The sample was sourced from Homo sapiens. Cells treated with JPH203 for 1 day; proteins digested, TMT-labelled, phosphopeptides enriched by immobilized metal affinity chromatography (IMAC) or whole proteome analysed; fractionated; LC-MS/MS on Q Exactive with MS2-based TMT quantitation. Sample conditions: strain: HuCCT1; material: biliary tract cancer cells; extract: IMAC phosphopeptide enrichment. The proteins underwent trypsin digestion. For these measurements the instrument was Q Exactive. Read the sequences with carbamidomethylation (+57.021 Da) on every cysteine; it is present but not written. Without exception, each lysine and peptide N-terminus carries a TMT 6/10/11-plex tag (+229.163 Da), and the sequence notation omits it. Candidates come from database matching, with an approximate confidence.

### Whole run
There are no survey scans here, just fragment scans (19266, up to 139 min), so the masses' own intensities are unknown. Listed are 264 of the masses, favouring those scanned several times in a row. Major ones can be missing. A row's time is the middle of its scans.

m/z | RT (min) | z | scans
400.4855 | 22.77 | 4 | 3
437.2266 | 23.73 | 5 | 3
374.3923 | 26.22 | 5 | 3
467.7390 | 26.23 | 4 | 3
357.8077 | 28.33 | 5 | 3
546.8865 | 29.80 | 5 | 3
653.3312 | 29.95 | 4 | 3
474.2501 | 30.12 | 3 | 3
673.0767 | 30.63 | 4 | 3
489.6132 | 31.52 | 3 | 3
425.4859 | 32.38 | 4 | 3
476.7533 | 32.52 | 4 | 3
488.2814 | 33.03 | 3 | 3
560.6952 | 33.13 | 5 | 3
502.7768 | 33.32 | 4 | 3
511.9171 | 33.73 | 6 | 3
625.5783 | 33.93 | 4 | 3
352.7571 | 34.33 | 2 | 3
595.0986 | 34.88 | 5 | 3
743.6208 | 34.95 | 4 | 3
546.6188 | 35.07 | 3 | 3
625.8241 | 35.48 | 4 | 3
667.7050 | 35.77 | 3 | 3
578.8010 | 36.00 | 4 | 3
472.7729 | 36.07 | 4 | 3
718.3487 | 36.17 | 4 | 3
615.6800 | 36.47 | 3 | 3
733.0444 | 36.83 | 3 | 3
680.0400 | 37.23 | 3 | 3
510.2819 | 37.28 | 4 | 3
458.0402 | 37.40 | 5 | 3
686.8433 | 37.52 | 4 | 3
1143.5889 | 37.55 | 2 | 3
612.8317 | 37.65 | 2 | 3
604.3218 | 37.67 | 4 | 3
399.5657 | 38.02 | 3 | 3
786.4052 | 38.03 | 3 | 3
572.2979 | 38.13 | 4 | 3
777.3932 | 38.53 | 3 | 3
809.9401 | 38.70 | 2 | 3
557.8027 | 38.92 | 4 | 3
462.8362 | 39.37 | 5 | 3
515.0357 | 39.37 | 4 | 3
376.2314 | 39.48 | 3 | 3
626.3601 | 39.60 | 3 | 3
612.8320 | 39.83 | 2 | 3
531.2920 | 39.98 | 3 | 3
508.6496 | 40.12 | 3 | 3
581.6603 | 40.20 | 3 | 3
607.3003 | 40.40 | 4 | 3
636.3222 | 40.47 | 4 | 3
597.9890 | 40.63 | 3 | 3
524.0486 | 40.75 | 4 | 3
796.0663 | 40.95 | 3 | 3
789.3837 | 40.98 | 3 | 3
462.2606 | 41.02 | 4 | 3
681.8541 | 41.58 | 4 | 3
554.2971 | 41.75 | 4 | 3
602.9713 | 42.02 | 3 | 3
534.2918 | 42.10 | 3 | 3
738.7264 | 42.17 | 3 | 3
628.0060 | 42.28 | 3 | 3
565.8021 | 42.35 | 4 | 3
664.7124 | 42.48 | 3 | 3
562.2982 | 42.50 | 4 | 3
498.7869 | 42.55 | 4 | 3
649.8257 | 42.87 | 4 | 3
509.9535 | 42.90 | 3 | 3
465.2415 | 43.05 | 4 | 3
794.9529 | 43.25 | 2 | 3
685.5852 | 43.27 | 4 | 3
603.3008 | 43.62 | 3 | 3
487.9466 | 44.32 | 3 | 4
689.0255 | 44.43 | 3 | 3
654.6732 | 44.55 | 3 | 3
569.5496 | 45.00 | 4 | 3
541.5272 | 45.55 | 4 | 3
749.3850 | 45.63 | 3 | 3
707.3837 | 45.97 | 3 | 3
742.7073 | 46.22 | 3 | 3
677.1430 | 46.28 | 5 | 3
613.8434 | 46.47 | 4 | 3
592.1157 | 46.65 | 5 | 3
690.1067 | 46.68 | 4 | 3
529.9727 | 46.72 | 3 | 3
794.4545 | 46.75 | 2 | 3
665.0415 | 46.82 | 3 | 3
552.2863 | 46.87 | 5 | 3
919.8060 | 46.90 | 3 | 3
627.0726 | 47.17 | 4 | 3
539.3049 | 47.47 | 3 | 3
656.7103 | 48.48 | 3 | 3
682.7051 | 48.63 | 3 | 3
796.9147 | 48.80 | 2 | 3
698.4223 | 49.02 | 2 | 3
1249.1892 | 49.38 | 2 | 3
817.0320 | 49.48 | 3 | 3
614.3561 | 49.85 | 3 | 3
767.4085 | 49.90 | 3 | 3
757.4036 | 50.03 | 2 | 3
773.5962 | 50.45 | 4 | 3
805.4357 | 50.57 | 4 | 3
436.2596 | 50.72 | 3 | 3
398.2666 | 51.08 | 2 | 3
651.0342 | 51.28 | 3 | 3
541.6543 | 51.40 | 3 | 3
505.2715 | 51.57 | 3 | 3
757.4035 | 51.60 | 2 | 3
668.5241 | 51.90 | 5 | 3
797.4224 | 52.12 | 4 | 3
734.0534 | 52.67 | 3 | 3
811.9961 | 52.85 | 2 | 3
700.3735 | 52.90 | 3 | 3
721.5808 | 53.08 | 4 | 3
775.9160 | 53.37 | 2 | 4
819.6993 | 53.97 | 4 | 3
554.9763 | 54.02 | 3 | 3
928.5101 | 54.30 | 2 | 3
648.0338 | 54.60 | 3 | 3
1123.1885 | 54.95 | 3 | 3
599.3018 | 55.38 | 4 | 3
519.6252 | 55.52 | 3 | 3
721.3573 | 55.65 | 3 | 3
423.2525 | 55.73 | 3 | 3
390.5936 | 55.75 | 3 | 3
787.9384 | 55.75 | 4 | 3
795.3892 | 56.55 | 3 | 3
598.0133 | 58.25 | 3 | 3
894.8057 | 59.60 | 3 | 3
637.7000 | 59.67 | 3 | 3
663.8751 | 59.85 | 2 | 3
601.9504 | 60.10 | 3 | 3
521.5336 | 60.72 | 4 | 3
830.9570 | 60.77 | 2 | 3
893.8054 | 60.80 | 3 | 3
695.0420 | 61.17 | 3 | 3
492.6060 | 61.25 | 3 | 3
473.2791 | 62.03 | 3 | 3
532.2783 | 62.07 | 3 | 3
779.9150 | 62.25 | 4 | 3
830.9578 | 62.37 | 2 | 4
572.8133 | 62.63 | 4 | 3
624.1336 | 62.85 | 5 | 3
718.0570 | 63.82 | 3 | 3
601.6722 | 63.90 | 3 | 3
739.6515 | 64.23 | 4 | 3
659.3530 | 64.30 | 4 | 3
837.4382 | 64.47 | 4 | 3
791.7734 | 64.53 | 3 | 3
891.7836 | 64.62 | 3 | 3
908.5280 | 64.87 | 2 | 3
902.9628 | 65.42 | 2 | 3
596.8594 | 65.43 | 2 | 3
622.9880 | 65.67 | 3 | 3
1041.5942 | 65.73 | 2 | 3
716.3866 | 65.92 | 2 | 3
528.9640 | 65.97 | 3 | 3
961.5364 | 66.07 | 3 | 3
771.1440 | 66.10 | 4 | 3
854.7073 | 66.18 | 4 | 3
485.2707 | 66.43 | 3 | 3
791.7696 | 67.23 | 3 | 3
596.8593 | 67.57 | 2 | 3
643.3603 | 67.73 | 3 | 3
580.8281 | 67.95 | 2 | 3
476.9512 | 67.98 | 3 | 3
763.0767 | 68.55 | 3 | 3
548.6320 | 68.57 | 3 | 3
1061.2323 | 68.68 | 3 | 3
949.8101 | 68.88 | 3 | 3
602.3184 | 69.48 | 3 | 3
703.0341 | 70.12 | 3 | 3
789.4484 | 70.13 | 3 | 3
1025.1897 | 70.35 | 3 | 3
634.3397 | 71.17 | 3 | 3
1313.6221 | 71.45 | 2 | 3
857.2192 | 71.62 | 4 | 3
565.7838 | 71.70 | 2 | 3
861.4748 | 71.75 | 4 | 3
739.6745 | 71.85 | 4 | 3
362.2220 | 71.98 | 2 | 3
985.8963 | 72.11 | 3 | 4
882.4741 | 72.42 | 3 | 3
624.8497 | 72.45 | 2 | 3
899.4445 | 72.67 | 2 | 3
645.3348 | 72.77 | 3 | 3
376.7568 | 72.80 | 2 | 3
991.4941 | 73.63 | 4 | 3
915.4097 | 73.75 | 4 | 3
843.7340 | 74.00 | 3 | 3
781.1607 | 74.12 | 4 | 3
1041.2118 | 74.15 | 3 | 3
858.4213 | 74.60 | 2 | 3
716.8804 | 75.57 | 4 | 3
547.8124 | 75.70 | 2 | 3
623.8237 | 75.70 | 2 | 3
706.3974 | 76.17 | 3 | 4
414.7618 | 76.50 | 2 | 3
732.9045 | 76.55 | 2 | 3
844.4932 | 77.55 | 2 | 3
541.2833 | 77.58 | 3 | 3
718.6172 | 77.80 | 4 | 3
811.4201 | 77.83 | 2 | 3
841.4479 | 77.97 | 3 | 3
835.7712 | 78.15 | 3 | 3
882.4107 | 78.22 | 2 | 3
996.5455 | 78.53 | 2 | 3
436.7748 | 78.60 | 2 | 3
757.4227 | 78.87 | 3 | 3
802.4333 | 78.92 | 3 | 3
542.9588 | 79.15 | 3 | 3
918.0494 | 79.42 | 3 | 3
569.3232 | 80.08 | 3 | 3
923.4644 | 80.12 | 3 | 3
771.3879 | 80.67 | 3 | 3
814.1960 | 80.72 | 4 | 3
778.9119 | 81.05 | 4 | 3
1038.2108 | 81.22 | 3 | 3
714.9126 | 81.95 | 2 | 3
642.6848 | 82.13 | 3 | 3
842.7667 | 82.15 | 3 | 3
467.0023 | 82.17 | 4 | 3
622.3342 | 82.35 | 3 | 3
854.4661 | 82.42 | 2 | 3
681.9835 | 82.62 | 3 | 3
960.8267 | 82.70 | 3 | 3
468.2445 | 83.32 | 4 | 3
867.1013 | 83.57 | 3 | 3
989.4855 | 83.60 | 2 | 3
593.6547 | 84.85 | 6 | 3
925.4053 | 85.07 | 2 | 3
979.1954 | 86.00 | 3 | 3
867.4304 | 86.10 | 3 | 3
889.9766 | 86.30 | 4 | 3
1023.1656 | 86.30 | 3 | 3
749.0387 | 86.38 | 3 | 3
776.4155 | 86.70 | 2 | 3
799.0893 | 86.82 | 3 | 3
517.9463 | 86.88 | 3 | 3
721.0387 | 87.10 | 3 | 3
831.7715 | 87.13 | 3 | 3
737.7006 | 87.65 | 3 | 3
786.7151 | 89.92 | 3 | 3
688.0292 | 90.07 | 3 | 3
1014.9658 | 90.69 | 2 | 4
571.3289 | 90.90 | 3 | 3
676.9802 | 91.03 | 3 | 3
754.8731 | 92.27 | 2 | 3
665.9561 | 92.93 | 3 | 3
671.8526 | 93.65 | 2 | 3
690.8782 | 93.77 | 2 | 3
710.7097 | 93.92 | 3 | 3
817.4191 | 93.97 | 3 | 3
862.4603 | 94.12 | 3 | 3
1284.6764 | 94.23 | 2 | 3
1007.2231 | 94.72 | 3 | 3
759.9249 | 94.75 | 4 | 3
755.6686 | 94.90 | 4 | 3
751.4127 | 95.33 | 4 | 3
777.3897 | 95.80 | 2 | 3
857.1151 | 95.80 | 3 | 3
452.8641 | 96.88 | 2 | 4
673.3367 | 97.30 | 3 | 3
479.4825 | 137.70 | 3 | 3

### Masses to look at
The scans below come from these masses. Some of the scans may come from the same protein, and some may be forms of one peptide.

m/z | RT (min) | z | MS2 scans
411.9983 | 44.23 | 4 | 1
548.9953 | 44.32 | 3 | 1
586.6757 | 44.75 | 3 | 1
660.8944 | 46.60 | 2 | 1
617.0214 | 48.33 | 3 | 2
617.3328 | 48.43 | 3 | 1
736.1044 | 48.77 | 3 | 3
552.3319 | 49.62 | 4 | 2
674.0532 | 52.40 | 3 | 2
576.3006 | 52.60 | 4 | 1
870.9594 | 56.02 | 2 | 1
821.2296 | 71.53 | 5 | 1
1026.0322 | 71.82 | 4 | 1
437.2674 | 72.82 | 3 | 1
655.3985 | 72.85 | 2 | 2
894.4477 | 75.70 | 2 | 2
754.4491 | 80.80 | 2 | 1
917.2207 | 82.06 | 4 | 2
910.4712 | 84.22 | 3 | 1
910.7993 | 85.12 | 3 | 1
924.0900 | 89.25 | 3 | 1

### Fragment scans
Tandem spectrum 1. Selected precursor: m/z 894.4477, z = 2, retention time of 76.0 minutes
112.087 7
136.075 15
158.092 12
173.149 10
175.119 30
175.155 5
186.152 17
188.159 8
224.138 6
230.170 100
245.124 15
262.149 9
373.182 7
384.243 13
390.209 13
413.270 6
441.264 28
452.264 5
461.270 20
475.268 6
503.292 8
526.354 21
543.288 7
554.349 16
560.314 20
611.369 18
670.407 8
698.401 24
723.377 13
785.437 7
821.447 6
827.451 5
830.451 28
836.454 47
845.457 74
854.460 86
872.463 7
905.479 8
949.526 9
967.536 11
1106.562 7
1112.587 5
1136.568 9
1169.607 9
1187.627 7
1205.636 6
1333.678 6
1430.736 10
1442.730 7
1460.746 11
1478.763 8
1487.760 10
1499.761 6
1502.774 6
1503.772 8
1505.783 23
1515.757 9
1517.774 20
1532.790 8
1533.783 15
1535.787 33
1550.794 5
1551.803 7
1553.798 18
Sequence: none found

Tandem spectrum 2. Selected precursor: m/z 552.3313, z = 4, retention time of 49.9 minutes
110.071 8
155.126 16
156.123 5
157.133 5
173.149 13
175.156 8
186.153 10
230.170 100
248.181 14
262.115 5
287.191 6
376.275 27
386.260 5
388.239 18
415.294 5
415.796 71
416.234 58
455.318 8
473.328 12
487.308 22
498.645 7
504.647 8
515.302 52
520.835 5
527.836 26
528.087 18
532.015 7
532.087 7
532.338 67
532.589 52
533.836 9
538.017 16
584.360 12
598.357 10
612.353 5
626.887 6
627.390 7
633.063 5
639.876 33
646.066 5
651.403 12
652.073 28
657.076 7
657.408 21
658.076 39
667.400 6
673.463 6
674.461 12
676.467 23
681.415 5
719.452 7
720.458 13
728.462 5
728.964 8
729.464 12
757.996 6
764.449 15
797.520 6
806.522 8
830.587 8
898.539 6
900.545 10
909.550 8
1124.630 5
Sequence: GEVPPKET(ph)PKK
Confidence: very strong, 98%
Next best: none close
Annotation:
376.275,y1
830.587,y3
415.796,y3(2+)
287.191,b1
416.234,b2
515.302,b3
612.353,b4
533.836,b6(2+)
598.357,b7(2+)
797.520,y8-H3PO4(2+)
639.876,b8-H3PO4(2+)
388.239,a2
487.308,a3
584.360,a4
527.836,prec-H3PO4(4+)
681.415,int(PPKE)
230.170,cleaved tag
528.087,prec-H3PO4(4+)+i

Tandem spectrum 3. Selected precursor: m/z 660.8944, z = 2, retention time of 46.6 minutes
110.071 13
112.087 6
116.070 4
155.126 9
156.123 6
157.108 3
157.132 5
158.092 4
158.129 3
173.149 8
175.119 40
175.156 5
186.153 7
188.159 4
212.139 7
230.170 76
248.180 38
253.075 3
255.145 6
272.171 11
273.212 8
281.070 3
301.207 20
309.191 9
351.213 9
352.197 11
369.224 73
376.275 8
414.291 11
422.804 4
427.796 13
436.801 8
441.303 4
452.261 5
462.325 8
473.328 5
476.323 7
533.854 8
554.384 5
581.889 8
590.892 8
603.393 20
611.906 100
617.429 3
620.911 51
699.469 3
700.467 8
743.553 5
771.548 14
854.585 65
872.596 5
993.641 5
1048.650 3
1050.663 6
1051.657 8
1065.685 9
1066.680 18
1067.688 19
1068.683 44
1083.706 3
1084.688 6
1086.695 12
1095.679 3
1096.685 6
Sequence: ALKT(ph)PPR
Confidence: very strong, 99%
Next best: none close
Annotation:
175.119,y1
272.171,y2
369.224,y3
301.207,b1
414.291,b2
771.548,b3
157.108,y1-H2O
158.092,y1-NH3
255.145,y2-NH3
351.213,y3-H2O
352.197,y3-NH3
452.261,y4-H3PO4
854.585,b4-H3PO4
427.796,b4-H3PO4(2+)
476.323,b5-H3PO4(2+)
273.212,a1
743.553,a3
611.906,prec-H3PO4(2+)
112.087,imm(R-NH3)
230.170,cleaved tag

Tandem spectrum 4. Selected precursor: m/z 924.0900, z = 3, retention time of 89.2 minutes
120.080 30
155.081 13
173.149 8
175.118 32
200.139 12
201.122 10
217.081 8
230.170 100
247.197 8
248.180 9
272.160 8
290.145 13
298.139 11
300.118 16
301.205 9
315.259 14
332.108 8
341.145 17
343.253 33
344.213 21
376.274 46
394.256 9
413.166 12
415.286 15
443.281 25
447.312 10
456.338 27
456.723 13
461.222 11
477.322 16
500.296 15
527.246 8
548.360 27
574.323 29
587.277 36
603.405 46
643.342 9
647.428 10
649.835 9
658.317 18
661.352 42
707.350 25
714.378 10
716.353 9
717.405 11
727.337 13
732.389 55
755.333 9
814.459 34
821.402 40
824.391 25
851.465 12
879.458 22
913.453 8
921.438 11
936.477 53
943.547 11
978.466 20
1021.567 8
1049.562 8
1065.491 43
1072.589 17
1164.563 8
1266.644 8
Sequence: NVMSAFGLTDDQVSGPPS(ph)APAEDR
Confidence: very strong, 99%
Next best: none close
Annotation:
175.118,y1
290.145,y2
587.277,y5
658.317,y6
344.213,b1
443.281,b2
574.323,b3
661.352,b4
732.389,b5
879.458,b6
936.477,b7
1049.562,b8
727.337,y7-H3PO4
824.391,y8-H3PO4
921.438,y9-H3PO4
461.222,y9-H3PO4(2+)
978.466,y10-H3PO4
1065.491,y11-H3PO4
1164.563,y12-H3PO4
643.342,b4-H2O
714.378,b5-H2O
415.286,a2
851.465,a6
1021.567,a8
155.081,int(GP)
217.081,int(TD)
272.160,int(GLT)
298.139,int(PAE)
332.108,int(TDD)
413.166,int(PAED)
120.080,imm(F)
230.170,cleaved tag

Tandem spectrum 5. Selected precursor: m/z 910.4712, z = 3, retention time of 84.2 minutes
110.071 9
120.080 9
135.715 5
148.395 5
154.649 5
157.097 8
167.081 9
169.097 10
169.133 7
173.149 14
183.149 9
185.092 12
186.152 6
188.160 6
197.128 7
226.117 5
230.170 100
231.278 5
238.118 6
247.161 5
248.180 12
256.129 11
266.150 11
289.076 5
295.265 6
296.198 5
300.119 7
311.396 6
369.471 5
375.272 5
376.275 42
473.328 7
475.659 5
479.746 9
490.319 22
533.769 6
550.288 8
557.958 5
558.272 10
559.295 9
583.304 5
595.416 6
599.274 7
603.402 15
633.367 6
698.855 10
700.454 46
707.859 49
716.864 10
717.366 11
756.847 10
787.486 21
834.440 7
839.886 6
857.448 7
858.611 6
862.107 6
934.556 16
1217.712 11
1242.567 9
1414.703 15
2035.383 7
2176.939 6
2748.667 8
Sequence: SGS(ph)DRNSAILSDPSVFSPLNK
Confidence: very weak, 30%
Next best: SGSDRNS(ph)AILSDPSVFSPLNK - very weak, 30%; S(ph)GSDRNSAILSDPSVFSPLNK - very weak, 25%
These differ only in where the modification sits.
Annotation (top candidate):
376.275,y1
490.319,y2
603.402,y3
700.454,y4
787.486,y5
934.556,y6
1217.712,y9
599.274,b9(2+)
756.847,b12(2+)
558.272,b4-H3PO4
550.288,b9-H3PO4(2+)
1414.703,b12-H3PO4
707.859,b12-H3PO4(2+)
839.886,b14-H2O(2+)
300.119,int(SDP)
120.080,imm(F)
230.170,cleaved tag

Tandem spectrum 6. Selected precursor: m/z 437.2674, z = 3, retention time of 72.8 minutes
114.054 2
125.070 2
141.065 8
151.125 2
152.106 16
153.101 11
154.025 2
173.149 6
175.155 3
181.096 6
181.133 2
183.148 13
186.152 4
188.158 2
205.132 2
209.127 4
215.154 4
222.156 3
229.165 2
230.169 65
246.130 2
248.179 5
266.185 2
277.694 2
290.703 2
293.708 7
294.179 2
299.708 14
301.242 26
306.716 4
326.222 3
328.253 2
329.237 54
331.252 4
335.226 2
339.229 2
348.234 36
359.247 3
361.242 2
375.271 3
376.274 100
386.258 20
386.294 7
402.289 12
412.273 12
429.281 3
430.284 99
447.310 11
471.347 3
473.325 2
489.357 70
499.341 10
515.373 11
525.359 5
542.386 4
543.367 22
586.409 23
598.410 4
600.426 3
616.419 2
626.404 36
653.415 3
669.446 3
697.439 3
Sequence: VTLT(ph)PLK
Confidence: very strong, 99%
Next best: none close
Annotation:
376.274,y1
489.357,y2
586.409,y3
293.708,y3(2+)
329.237,b1
430.284,b2
543.367,b3
359.247,y1-NH3
471.347,y2-H2O
669.446,y4-H3PO4
335.226,y4-H3PO4(2+)
412.273,b2-H2O
525.359,b3-H2O
626.404,b4-H3PO4
301.242,a1
402.289,a2
515.373,a3
230.169,cleaved tag

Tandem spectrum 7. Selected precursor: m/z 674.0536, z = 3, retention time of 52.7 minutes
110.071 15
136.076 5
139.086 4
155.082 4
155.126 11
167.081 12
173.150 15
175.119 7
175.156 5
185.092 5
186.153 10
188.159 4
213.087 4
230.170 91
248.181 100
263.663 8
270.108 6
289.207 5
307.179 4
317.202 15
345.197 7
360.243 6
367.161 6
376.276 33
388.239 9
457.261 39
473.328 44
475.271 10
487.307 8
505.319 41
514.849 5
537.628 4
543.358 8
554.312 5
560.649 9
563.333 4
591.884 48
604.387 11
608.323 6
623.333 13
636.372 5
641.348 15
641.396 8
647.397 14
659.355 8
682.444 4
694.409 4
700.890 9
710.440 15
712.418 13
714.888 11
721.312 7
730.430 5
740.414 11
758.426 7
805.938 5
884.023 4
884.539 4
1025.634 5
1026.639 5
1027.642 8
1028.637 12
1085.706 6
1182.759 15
Sequence: SAS(ph)PSVPGPTKPK
Confidence: strong, 85%
Next best: SASPS(ph)VPGPTKPK - very weak, 10%
These differ only in where the modification sits.
Annotation (top candidate):
376.276,y1
473.328,y2
514.849,y5(2+)
1085.706,y6
543.358,y6(2+)
1182.759,y7
591.884,y7(2+)
317.202,b1
388.239,b2
457.261,b3-H3PO4
554.312,b4-H3PO4
641.348,b5-H3PO4
721.312,b5-H2O
740.414,b6-H3PO4
289.207,a1
360.243,a2
641.396,prec-H3PO4(3+)
710.440,int(PGPTK)
230.170,cleaved tag

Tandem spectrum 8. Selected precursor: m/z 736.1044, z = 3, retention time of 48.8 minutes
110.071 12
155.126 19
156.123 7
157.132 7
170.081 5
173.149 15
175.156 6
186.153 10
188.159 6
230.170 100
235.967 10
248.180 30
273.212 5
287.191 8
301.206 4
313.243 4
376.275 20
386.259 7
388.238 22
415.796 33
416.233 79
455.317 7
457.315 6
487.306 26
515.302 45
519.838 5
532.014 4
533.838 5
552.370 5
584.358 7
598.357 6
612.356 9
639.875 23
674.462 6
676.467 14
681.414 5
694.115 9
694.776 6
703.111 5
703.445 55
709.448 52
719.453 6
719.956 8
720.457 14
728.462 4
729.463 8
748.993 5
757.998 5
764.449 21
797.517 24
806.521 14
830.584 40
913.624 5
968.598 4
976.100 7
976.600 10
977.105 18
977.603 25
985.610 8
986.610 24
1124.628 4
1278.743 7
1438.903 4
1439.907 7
The same neutral mass as scan 2, in a different charge state. Recurring here: that scan's b2, b3, b4, b6(2+), b7(2+), y1, y3 and y3(2+).
Sequence: GEVPPKET(ph)PKK
Confidence: very strong, 99%
Next best: none close
Annotation:
376.275,y1
830.584,y3
415.796,y3(2+)
287.191,b1
416.233,b2
515.302,b3
612.356,b4
533.838,b6(2+)
598.357,b7(2+)
913.624,y4-H3PO4
457.315,y4-H3PO4(2+)
748.993,y7-H3PO4(2+)
797.517,y8-H3PO4(2+)
1278.743,b8-H3PO4
639.875,b8-H3PO4(2+)
388.238,a2
487.306,a3
584.358,a4
703.445,prec-H3PO4(3+)
455.317,int(PK)
552.370,int(PPK)
681.414,int(PPKE)
230.170,cleaved tag

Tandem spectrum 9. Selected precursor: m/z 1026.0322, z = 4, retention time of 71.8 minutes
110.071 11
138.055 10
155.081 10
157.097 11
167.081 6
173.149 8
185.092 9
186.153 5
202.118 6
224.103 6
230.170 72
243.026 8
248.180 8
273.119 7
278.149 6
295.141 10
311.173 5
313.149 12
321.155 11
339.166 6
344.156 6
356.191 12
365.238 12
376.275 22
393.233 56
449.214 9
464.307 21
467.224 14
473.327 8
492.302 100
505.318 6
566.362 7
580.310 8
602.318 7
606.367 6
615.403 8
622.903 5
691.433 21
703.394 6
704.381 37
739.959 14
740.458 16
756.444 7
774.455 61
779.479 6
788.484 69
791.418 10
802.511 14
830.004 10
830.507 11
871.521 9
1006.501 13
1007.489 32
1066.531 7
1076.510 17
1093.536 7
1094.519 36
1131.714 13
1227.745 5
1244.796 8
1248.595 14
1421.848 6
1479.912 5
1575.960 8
Sequence: YVPN(deam)STDSPGPS(ph)QISNAAVQTTPPHLKPATEK
Confidence: strong, 90%
Next best: none close
Annotation:
376.275,y1
505.318,y2
606.367,y3
774.455,y5
1131.714,y6
566.362,y6(2+)
1244.796,y7
622.903,y7(2+)
691.433,y8(2+)
739.959,y9(2+)
1575.960,y10
788.484,y10(2+)
393.233,b1
492.302,b2
704.381,b4
791.418,b5
1007.489,b7
1094.519,b8
1248.595,b10
756.444,y5-H2O
779.479,y10-H2O(2+)
830.004,y11-H2O(2+)
1076.510,b8-H2O
365.238,a1
464.307,a2
1066.531,a8
155.081,int(PG)
157.097,int(SP-CO)
167.081,int(SP-H2O)
185.092,int(SP)
273.119,int(SNA)
339.166,int(SPGP)
344.156,int(SNAA)
356.191,int(NAAV)
802.511,int(PPHLK)
110.071,imm(H)
230.170,cleaved tag
740.458,y9(2+)+i
830.507,y11-H2O(2+)+i

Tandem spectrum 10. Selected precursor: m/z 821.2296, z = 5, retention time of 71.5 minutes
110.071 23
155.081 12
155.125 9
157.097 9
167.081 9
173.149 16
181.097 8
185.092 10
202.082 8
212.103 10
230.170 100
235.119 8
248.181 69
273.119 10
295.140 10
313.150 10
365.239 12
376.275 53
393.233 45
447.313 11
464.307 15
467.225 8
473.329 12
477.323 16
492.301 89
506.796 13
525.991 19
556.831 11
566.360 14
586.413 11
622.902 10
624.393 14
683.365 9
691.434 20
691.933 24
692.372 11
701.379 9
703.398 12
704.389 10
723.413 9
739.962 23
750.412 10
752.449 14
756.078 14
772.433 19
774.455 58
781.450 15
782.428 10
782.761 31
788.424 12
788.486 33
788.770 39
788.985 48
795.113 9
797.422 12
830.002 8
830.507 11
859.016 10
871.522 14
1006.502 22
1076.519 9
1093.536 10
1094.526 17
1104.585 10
Sequence: YVPNSTDSPGPSQISNAAVQTT(ph)PPHLKPATEK as its M+2 isotope
Confidence: moderate, 75%
Next best: none close
Annotation:
376.275,y1
774.455,y5
566.360,y6(2+)
622.902,y7(2+)
691.434,y8(2+)
739.962,y9(2+)
788.486,y10(2+)
525.991,y10(3+)
393.233,b1
492.301,b2
703.398,b4
1006.502,b7
1093.536,b8
830.002,y11-H3PO4(2+)
365.239,a1
464.307,a2
273.119,int(SNA)
295.140,int(PSQ-H2O)
313.150,int(PSQ)
467.225,int(PGPSQ)
110.071,imm(H)
230.170,cleaved tag
691.933,y8(2+)+i
788.985,y10(2+)+i
830.507,y11-H3PO4(2+)+i

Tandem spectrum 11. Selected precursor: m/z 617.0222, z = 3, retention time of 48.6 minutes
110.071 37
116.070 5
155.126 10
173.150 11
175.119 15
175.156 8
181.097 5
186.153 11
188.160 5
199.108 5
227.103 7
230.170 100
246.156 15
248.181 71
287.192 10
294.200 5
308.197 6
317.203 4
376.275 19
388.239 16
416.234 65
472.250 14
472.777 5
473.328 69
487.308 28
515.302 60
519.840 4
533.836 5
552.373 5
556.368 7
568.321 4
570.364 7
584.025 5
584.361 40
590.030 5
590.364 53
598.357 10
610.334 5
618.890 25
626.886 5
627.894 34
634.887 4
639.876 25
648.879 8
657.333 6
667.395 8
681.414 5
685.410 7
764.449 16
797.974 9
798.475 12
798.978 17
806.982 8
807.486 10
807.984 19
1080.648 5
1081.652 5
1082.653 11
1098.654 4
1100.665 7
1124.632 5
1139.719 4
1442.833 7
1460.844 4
Relative to scan 8, the neutral mass is about 357.25 Da lighter. Shared peaks include scan 8's b1, b2, b3, b6(2+), b7(2+) and y1. Shifted by that mass: scan 8's y3 to 473.328 (y2 here).
Sequence: GEVPPKET(ph)PK
Confidence: very strong, 99%
Next best: none close
Annotation:
376.275,y1
473.328,y2
287.192,b1
416.234,b2
515.302,b3
533.836,b6(2+)
598.357,b7(2+)
556.368,y3-H3PO4
685.410,y4-H3PO4
1139.719,y6-H3PO4
570.364,y6-H3PO4(2+)
618.890,y7-H3PO4(2+)
639.876,b8-H3PO4(2+)
388.239,a2
487.308,a3
584.361,prec-H3PO4(3+)
552.373,int(PPK)
681.414,int(PPKE)
230.170,cleaved tag

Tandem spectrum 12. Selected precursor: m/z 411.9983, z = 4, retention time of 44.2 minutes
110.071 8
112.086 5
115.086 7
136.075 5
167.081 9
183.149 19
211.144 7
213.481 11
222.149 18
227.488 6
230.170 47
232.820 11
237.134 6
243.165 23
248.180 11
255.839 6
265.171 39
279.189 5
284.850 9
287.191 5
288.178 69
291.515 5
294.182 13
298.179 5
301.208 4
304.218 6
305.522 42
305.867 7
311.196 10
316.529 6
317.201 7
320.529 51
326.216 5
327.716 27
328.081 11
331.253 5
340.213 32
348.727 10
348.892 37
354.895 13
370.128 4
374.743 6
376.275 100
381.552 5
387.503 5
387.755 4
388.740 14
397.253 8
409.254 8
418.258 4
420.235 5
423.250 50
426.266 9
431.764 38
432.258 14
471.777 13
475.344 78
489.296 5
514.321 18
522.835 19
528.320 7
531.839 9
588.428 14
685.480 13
Sequence: GRPRPS(ph)PLVK
Confidence: very strong, 99%
Next best: none close
Annotation:
376.275,y1
475.344,y2
588.428,y3
685.480,y4
287.191,b1
222.149,b2(2+)
348.727,b4(2+)
232.820,b4(3+)
397.253,b5(2+)
265.171,b5(3+)
426.266,b2-NH3
340.213,b4-NH3(2+)
388.740,b5-NH3(2+)
431.764,b6-H3PO4(2+)
387.503,prec-H3PO4(4+)
112.086,imm(R-NH3)
230.170,cleaved tag
387.755,prec-H3PO4(4+)+i

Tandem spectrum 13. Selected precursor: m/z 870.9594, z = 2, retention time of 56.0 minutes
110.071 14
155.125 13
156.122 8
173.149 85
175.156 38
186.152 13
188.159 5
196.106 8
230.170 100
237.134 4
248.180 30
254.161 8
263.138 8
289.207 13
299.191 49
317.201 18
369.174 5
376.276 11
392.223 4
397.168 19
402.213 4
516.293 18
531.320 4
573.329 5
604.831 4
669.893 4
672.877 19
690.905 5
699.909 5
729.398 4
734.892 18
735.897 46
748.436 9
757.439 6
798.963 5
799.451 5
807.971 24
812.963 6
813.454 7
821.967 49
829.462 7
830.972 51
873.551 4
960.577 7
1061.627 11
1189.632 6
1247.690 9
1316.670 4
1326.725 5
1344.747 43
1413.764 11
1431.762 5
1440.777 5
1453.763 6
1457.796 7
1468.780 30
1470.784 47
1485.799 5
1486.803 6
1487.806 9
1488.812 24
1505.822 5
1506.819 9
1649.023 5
Sequence: S(ph)PGETSKPRPF
Confidence: very strong, 99%
Next best: none close
Annotation:
263.138,y2
516.293,y4
873.551,y5
960.577,y6
1061.627,y7
531.320,y7(2+)
1247.690,y9
1344.747,y10
672.877,y10(2+)
397.168,b1
402.213,y3-NH3
1326.725,y10-H2O
690.905,b9-H3PO4(2+)
369.174,a1
821.967,prec-H3PO4(2+)
829.462,int(PGETSK)
230.170,cleaved tag

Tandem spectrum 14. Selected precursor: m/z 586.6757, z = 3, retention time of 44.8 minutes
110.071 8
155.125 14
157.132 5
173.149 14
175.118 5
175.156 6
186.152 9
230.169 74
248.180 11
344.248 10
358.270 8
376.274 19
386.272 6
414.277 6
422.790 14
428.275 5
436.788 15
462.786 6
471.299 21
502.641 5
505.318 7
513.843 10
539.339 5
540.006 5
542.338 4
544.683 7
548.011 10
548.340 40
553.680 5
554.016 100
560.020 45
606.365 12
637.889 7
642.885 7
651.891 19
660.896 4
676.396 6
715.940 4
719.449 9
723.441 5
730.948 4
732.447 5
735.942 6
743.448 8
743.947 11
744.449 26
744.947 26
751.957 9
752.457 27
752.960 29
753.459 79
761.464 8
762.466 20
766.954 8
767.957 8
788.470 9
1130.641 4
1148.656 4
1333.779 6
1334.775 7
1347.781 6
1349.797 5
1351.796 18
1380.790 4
Sequence: RKES(ph)ITEK
Confidence: very strong, 99%
Next best: none close
Annotation:
376.274,y1
505.318,y2
606.365,y3
719.449,y4
386.272,b1
436.788,b3(2+)
788.470,y5-H3PO4
637.889,y7-H3PO4(2+)
428.275,b3-NH3(2+)
471.299,b4-H3PO4(2+)
642.885,b7-H3PO4(2+)
554.016,prec-H3PO4(3+)
230.169,cleaved tag

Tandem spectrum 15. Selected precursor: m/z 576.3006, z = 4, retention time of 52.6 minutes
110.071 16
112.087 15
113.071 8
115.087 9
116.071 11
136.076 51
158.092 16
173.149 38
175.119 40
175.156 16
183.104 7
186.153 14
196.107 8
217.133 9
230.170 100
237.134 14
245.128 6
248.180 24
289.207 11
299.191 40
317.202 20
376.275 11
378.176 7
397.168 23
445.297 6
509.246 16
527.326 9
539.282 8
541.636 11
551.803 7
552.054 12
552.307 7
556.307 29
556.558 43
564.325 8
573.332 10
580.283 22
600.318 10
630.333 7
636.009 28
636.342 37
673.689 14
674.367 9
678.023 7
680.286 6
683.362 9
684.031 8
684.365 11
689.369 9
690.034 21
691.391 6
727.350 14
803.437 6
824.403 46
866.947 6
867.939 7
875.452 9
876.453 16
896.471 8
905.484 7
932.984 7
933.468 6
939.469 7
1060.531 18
Sequence: S(ph)PGETSKPRPFAGGGYR
Confidence: moderate, 80%
Next best: SPGET(ph)SKPRPFAGGGYR - very weak, 15%
These differ only in where the modification sits.
Annotation (top candidate):
175.119,y1
509.246,y5
580.283,y6
727.350,y7
824.403,y8
539.282,y10(2+)
541.636,y13(3+)
636.009,y16(3+)
397.168,b1
680.286,b4
158.092,y1-NH3
378.176,y3-NH3
1060.531,y10-NH3
803.437,y13-NH3(2+)
896.471,y15-NH3(2+)
683.362,b5-H3PO4
564.325,b7-H3PO4(2+)
551.803,prec-H3PO4(4+)
112.087,imm(R-NH3)
136.076,imm(Y)
230.170,cleaved tag
552.054,prec-H3PO4(4+)+i
552.307,prec-H3PO4(4+)+2i
636.342,y16(3+)+i

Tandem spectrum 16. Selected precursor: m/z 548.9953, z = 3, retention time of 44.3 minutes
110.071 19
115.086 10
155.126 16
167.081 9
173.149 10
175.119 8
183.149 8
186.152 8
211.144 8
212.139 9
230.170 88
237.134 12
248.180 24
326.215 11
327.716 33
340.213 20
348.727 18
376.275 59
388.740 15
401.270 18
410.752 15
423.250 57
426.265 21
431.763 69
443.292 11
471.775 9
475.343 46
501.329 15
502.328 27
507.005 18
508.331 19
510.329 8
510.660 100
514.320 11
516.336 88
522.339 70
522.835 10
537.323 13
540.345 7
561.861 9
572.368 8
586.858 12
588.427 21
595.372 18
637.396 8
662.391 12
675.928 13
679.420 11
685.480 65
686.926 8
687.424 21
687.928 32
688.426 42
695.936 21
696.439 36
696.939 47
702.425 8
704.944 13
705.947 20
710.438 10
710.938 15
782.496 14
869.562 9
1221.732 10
Same neutral mass as scan 12, in a different charge state and at about the same time. Recurring here: scan 12's b4(2+), y1, y2, y3 and y4.
Sequence: GRPRPS(ph)PLVK
Confidence: very strong, 99%
Next best: none close
Annotation:
376.275,y1
475.343,y2
588.427,y3
685.480,y4
443.292,b2
540.345,b3
696.439,b4
348.727,b4(2+)
426.265,b2-NH3
522.339,b3-H2O
679.420,b4-NH3
340.213,b4-NH3(2+)
388.740,b5-NH3(2+)
431.763,b6-H3PO4(2+)
516.336,prec-H3PO4(3+)
230.170,cleaved tag

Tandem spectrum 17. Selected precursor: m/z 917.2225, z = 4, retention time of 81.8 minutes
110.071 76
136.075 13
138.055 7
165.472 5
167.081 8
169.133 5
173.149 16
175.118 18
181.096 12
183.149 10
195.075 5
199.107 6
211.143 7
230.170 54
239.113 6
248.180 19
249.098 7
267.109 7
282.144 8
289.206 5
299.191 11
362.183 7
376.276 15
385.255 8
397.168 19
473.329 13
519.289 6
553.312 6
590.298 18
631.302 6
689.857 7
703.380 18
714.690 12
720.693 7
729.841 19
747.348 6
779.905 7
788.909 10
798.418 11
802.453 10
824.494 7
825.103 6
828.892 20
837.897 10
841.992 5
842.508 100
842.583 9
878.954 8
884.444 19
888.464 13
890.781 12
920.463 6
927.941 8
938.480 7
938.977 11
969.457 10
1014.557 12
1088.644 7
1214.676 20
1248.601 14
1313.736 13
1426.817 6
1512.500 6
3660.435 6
Sequence: S(ph)PGCRPLPSAGSPTPTTHEIVTVGDPLLSSGLR
Confidence: strong, 90%
Next best: none close
Annotation:
175.118,y1
519.289,y5
842.508,y8
1014.557,y10
1214.676,y12
1313.736,y13
1426.817,y14
397.168,b1
631.302,b9(2+)
837.897,b14(2+)
747.348,b19(3+)
824.494,y8-H2O
689.857,b12-H3PO4(2+)
729.841,b12-H2O(2+)
788.909,b14-H3PO4(2+)
828.892,b14-H2O(2+)
927.941,b16-H2O(2+)
938.480,b17-H3PO4(2+)
181.096,int(PT-H2O)
183.149,int(PL-CO)
199.107,int(PT)
211.143,int(PL)
239.113,int(TH)
249.098,int(HE-H2O)
267.109,int(HE)
110.071,imm(H)
230.170,cleaved tag
938.977,b17-H3PO4(2+)+i

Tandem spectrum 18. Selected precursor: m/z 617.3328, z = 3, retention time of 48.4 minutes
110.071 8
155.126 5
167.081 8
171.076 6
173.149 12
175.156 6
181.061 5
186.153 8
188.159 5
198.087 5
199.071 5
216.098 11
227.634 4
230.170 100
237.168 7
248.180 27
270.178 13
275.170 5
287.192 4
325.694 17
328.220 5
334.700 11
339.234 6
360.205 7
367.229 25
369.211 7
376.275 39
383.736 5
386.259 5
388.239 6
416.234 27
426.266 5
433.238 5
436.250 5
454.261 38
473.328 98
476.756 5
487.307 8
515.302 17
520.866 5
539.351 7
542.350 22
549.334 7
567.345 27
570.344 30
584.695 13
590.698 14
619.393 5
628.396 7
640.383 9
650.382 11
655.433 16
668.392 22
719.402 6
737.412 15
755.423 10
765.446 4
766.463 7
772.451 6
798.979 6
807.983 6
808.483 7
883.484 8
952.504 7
Sequence: SIGYSDLFCLSK as its M+2 isotope
Confidence: very weak, 25%
Next best: SLGYSDLFCLSK as its M+2 isotope - very weak, 25%
Mass alone cannot separate the I and L versions.
Annotation (top candidate):
376.275,y1
883.484,y5
487.307,b3
650.382,b4
737.412,b5
360.205,y4-NH3(2+)
433.238,y5-H2O(2+)
719.402,b5-H2O
230.170,cleaved tag

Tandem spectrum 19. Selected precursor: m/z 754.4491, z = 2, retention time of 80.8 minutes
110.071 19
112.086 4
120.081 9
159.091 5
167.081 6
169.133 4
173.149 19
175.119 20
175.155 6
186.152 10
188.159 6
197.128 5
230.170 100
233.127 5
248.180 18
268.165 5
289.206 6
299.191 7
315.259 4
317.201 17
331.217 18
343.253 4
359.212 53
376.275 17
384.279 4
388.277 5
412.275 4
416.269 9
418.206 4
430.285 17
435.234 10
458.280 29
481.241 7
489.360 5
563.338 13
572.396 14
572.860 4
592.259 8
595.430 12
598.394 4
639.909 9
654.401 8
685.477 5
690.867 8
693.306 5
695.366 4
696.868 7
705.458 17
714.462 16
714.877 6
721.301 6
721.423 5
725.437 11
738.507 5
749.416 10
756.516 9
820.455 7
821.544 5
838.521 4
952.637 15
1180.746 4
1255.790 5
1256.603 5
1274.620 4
Sequence: no reliable match

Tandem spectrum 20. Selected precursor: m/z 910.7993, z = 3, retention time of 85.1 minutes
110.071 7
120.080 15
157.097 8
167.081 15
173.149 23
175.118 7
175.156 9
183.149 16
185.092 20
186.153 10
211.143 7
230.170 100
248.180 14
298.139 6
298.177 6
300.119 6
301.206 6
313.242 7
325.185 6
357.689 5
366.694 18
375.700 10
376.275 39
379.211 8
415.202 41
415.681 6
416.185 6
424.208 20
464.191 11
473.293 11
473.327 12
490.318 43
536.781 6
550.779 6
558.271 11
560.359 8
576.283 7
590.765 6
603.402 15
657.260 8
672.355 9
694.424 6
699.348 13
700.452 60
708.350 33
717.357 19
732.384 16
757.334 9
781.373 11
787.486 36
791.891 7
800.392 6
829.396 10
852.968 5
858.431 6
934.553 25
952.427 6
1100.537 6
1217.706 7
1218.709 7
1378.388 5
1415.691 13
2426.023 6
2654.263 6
Sequence: SGSDRN(deam)S(ph)AILSDPSVFSPLNK
Confidence: strong, 90%
Next best: none close
Annotation:
376.275,y1
490.318,y2
603.402,y3
700.452,y4
787.486,y5
934.553,y6
1217.706,y9
576.283,b4
732.384,b5
366.694,b5(2+)
424.208,b6(2+)
757.334,b12(2+)
473.293,y2-NH3
558.271,b4-H2O
357.689,b5-H2O(2+)
829.396,b6-H2O
415.202,b6-H2O(2+)
550.779,b9-H3PO4(2+)
590.765,b9-H2O(2+)
1415.691,b12-H3PO4
708.350,b12-H3PO4(2+)
800.392,b14-H3PO4(2+)
157.097,int(PS-CO)
167.081,int(PS-H2O)
183.149,int(PL-CO)
185.092,int(PS)
211.143,int(PL)
298.177,int(SPL)
300.119,int(SDP)
325.185,int(PLN)
416.185,int(GSDR)
120.080,imm(F)
230.170,cleaved tag
1218.709,y9+i

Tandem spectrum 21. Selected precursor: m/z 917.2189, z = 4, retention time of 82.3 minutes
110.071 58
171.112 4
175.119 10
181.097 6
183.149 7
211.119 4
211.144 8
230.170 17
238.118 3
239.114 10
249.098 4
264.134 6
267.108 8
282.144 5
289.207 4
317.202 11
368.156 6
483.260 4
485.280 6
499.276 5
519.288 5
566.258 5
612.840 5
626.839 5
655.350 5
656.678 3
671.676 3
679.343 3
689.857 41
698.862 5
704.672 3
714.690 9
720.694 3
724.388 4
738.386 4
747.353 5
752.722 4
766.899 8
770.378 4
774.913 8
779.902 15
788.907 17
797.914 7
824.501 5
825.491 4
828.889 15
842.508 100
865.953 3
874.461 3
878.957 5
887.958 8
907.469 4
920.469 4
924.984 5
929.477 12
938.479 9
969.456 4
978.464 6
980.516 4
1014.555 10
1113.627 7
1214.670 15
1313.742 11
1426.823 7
Same precursor as scan 17. A modification may sit on another residue here, which would move the fragments between the two sites. Recurring here: scan 17's b19(3+), y1, y5, y8, y10, y12, y13 and y14.
Sequence: SPGCRPLPSAGS(ph)PTPTTHEIVTVGDPLLSSGLR
Confidence: moderate, 75%
Next best: SPGCRPLPSAGSPT(ph)PTTHEIVTVGDPLLSSGLR - very weak, 20%
These differ only in where the modification sits.
Annotation (top candidate):
175.119,y1
519.288,y5
842.508,y8
1014.555,y10
1113.627,y11
1214.670,y12
1313.742,y13
1426.823,y14
317.202,b1
499.276,b7(2+)
626.839,b10(2+)
655.350,b11(2+)
747.353,b19(3+)
824.501,y8-H2O
825.491,y8-NH3
770.378,b5-NH3
980.516,b7-NH3
689.857,b12-H3PO4(2+)
738.386,b13-H3PO4(2+)
788.907,b14-H3PO4(2+)
828.889,b14-H2O(2+)
887.958,b16-H3PO4(2+)
938.479,b17-H3PO4(2+)
978.464,b17-H2O(2+)
289.207,a1
171.112,int(GL)
183.149,int(PL-CO)
211.119,int(TH-CO)
211.144,int(PL)
239.114,int(TH)
249.098,int(HE-H2O)
267.108,int(HE)
368.156,int(THE)
566.258,int(PTTHE)
679.343,int(PTTHEI)
110.071,imm(H)
230.170,cleaved tag

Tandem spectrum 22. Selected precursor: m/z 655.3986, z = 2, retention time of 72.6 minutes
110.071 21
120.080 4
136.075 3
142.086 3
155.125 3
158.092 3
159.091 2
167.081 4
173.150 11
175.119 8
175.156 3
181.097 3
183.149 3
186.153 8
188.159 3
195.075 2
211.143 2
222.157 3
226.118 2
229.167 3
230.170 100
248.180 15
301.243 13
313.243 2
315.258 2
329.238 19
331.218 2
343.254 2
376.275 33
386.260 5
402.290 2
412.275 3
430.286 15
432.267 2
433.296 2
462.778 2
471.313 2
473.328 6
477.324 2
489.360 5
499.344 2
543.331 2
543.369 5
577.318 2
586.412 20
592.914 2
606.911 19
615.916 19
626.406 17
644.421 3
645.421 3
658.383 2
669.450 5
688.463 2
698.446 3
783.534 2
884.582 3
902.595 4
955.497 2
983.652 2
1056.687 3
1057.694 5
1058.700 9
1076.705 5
Same neutral mass as scan 6, in a different charge state and at about the same time. The peaks in common include that scan's b1, b2, b3, y1, y2 and y3.
Sequence: VTLT(ph)PLK
Confidence: very strong, 99%
Next best: none close
Annotation:
376.275,y1
489.360,y2
586.412,y3
329.238,b1
430.286,b2
543.369,b3
669.450,y4-H3PO4
412.275,b2-H2O
626.406,b4-H3PO4
301.243,a1
402.290,a2
230.170,cleaved tag

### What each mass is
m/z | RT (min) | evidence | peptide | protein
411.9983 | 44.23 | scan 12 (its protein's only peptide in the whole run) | GRPRPS(ph)PLVK | INF2 (rests on one peptide)
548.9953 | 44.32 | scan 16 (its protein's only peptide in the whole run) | GRPRPS(ph)PLVK | INF2 (rests on one peptide)
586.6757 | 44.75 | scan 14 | RKES(ph)ITEK | KMT2A
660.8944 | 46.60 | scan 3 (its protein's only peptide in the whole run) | ALKT(ph)PPR | MFF (rests on one peptide)
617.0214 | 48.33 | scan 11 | GEVPPKET(ph)PK | MARCKSL1
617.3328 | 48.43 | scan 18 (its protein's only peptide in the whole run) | SIGYSDLFCLSK as its M+2 isotope (only a guess) | CNGA3 (or a close relative), if the peptide is right (rests on one peptide)
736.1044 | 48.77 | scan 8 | GEVPPKET(ph)PKK | MARCKSL1
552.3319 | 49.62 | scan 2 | GEVPPKET(ph)PKK | MARCKSL1
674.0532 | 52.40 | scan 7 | SAS(ph)PSVPGPTKPK (site uncertain) | KMT2A
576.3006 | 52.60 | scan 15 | S(ph)PGETSKPRPFAGGGYR (site uncertain) | NSFL1C
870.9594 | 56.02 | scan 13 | S(ph)PGETSKPRPF | NSFL1C
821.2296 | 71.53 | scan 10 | YVPNSTDSPGPSQISNAAVQTT(ph)PPHLKPATEK as its M+2 isotope (uncertain) | KMT2A, if the peptide is right
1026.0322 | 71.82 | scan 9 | YVPN(deam)STDSPGPS(ph)QISNAAVQTTPPHLKPATEK | KMT2A
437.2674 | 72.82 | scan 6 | VTLT(ph)PLK | KMT2A
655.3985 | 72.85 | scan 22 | VTLT(ph)PLK | KMT2A
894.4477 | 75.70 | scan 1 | unknown | -
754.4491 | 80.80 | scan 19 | unknown | -
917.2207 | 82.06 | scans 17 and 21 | S(ph)PGCRPLPSAGSPTPTTHEIVTVGDPLLSSGLR | KMT2A
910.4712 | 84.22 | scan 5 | SGS(ph)DRNSAILSDPSVFSPLNK (site uncertain) | KMT2A
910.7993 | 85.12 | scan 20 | SGSDRN(deam)S(ph)AILSDPSVFSPLNK | KMT2A
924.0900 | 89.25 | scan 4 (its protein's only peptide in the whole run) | NVMSAFGLTDDQVSGPPS(ph)APAEDR | TFG (rests on one peptide)

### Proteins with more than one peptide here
- Scans 2, 8 and 11: 2 peptides of MARCKS-related protein (MARCKSL1, P49006). These scans cover residues 78-88 of its 195 residues.
- Scans 5, 6, 7, 9, 14, 17, 20, 21 and 22: 6 peptides of Histone-lysine N-methyltransferase 2A (KMT2A, Q03164). These scans cover residues 181-201, 2156-2188, 2522-2528, 3046-3077, 3525-3537 and 3656-3663 of its 3969 residues. Scan 10 may belong here too.
- Scans 13 and 15: 2 peptides of NSFL1 cofactor p47 (NSFL1C, Q9UNZ2). These scans cover residues 140-156 of its 370 residues.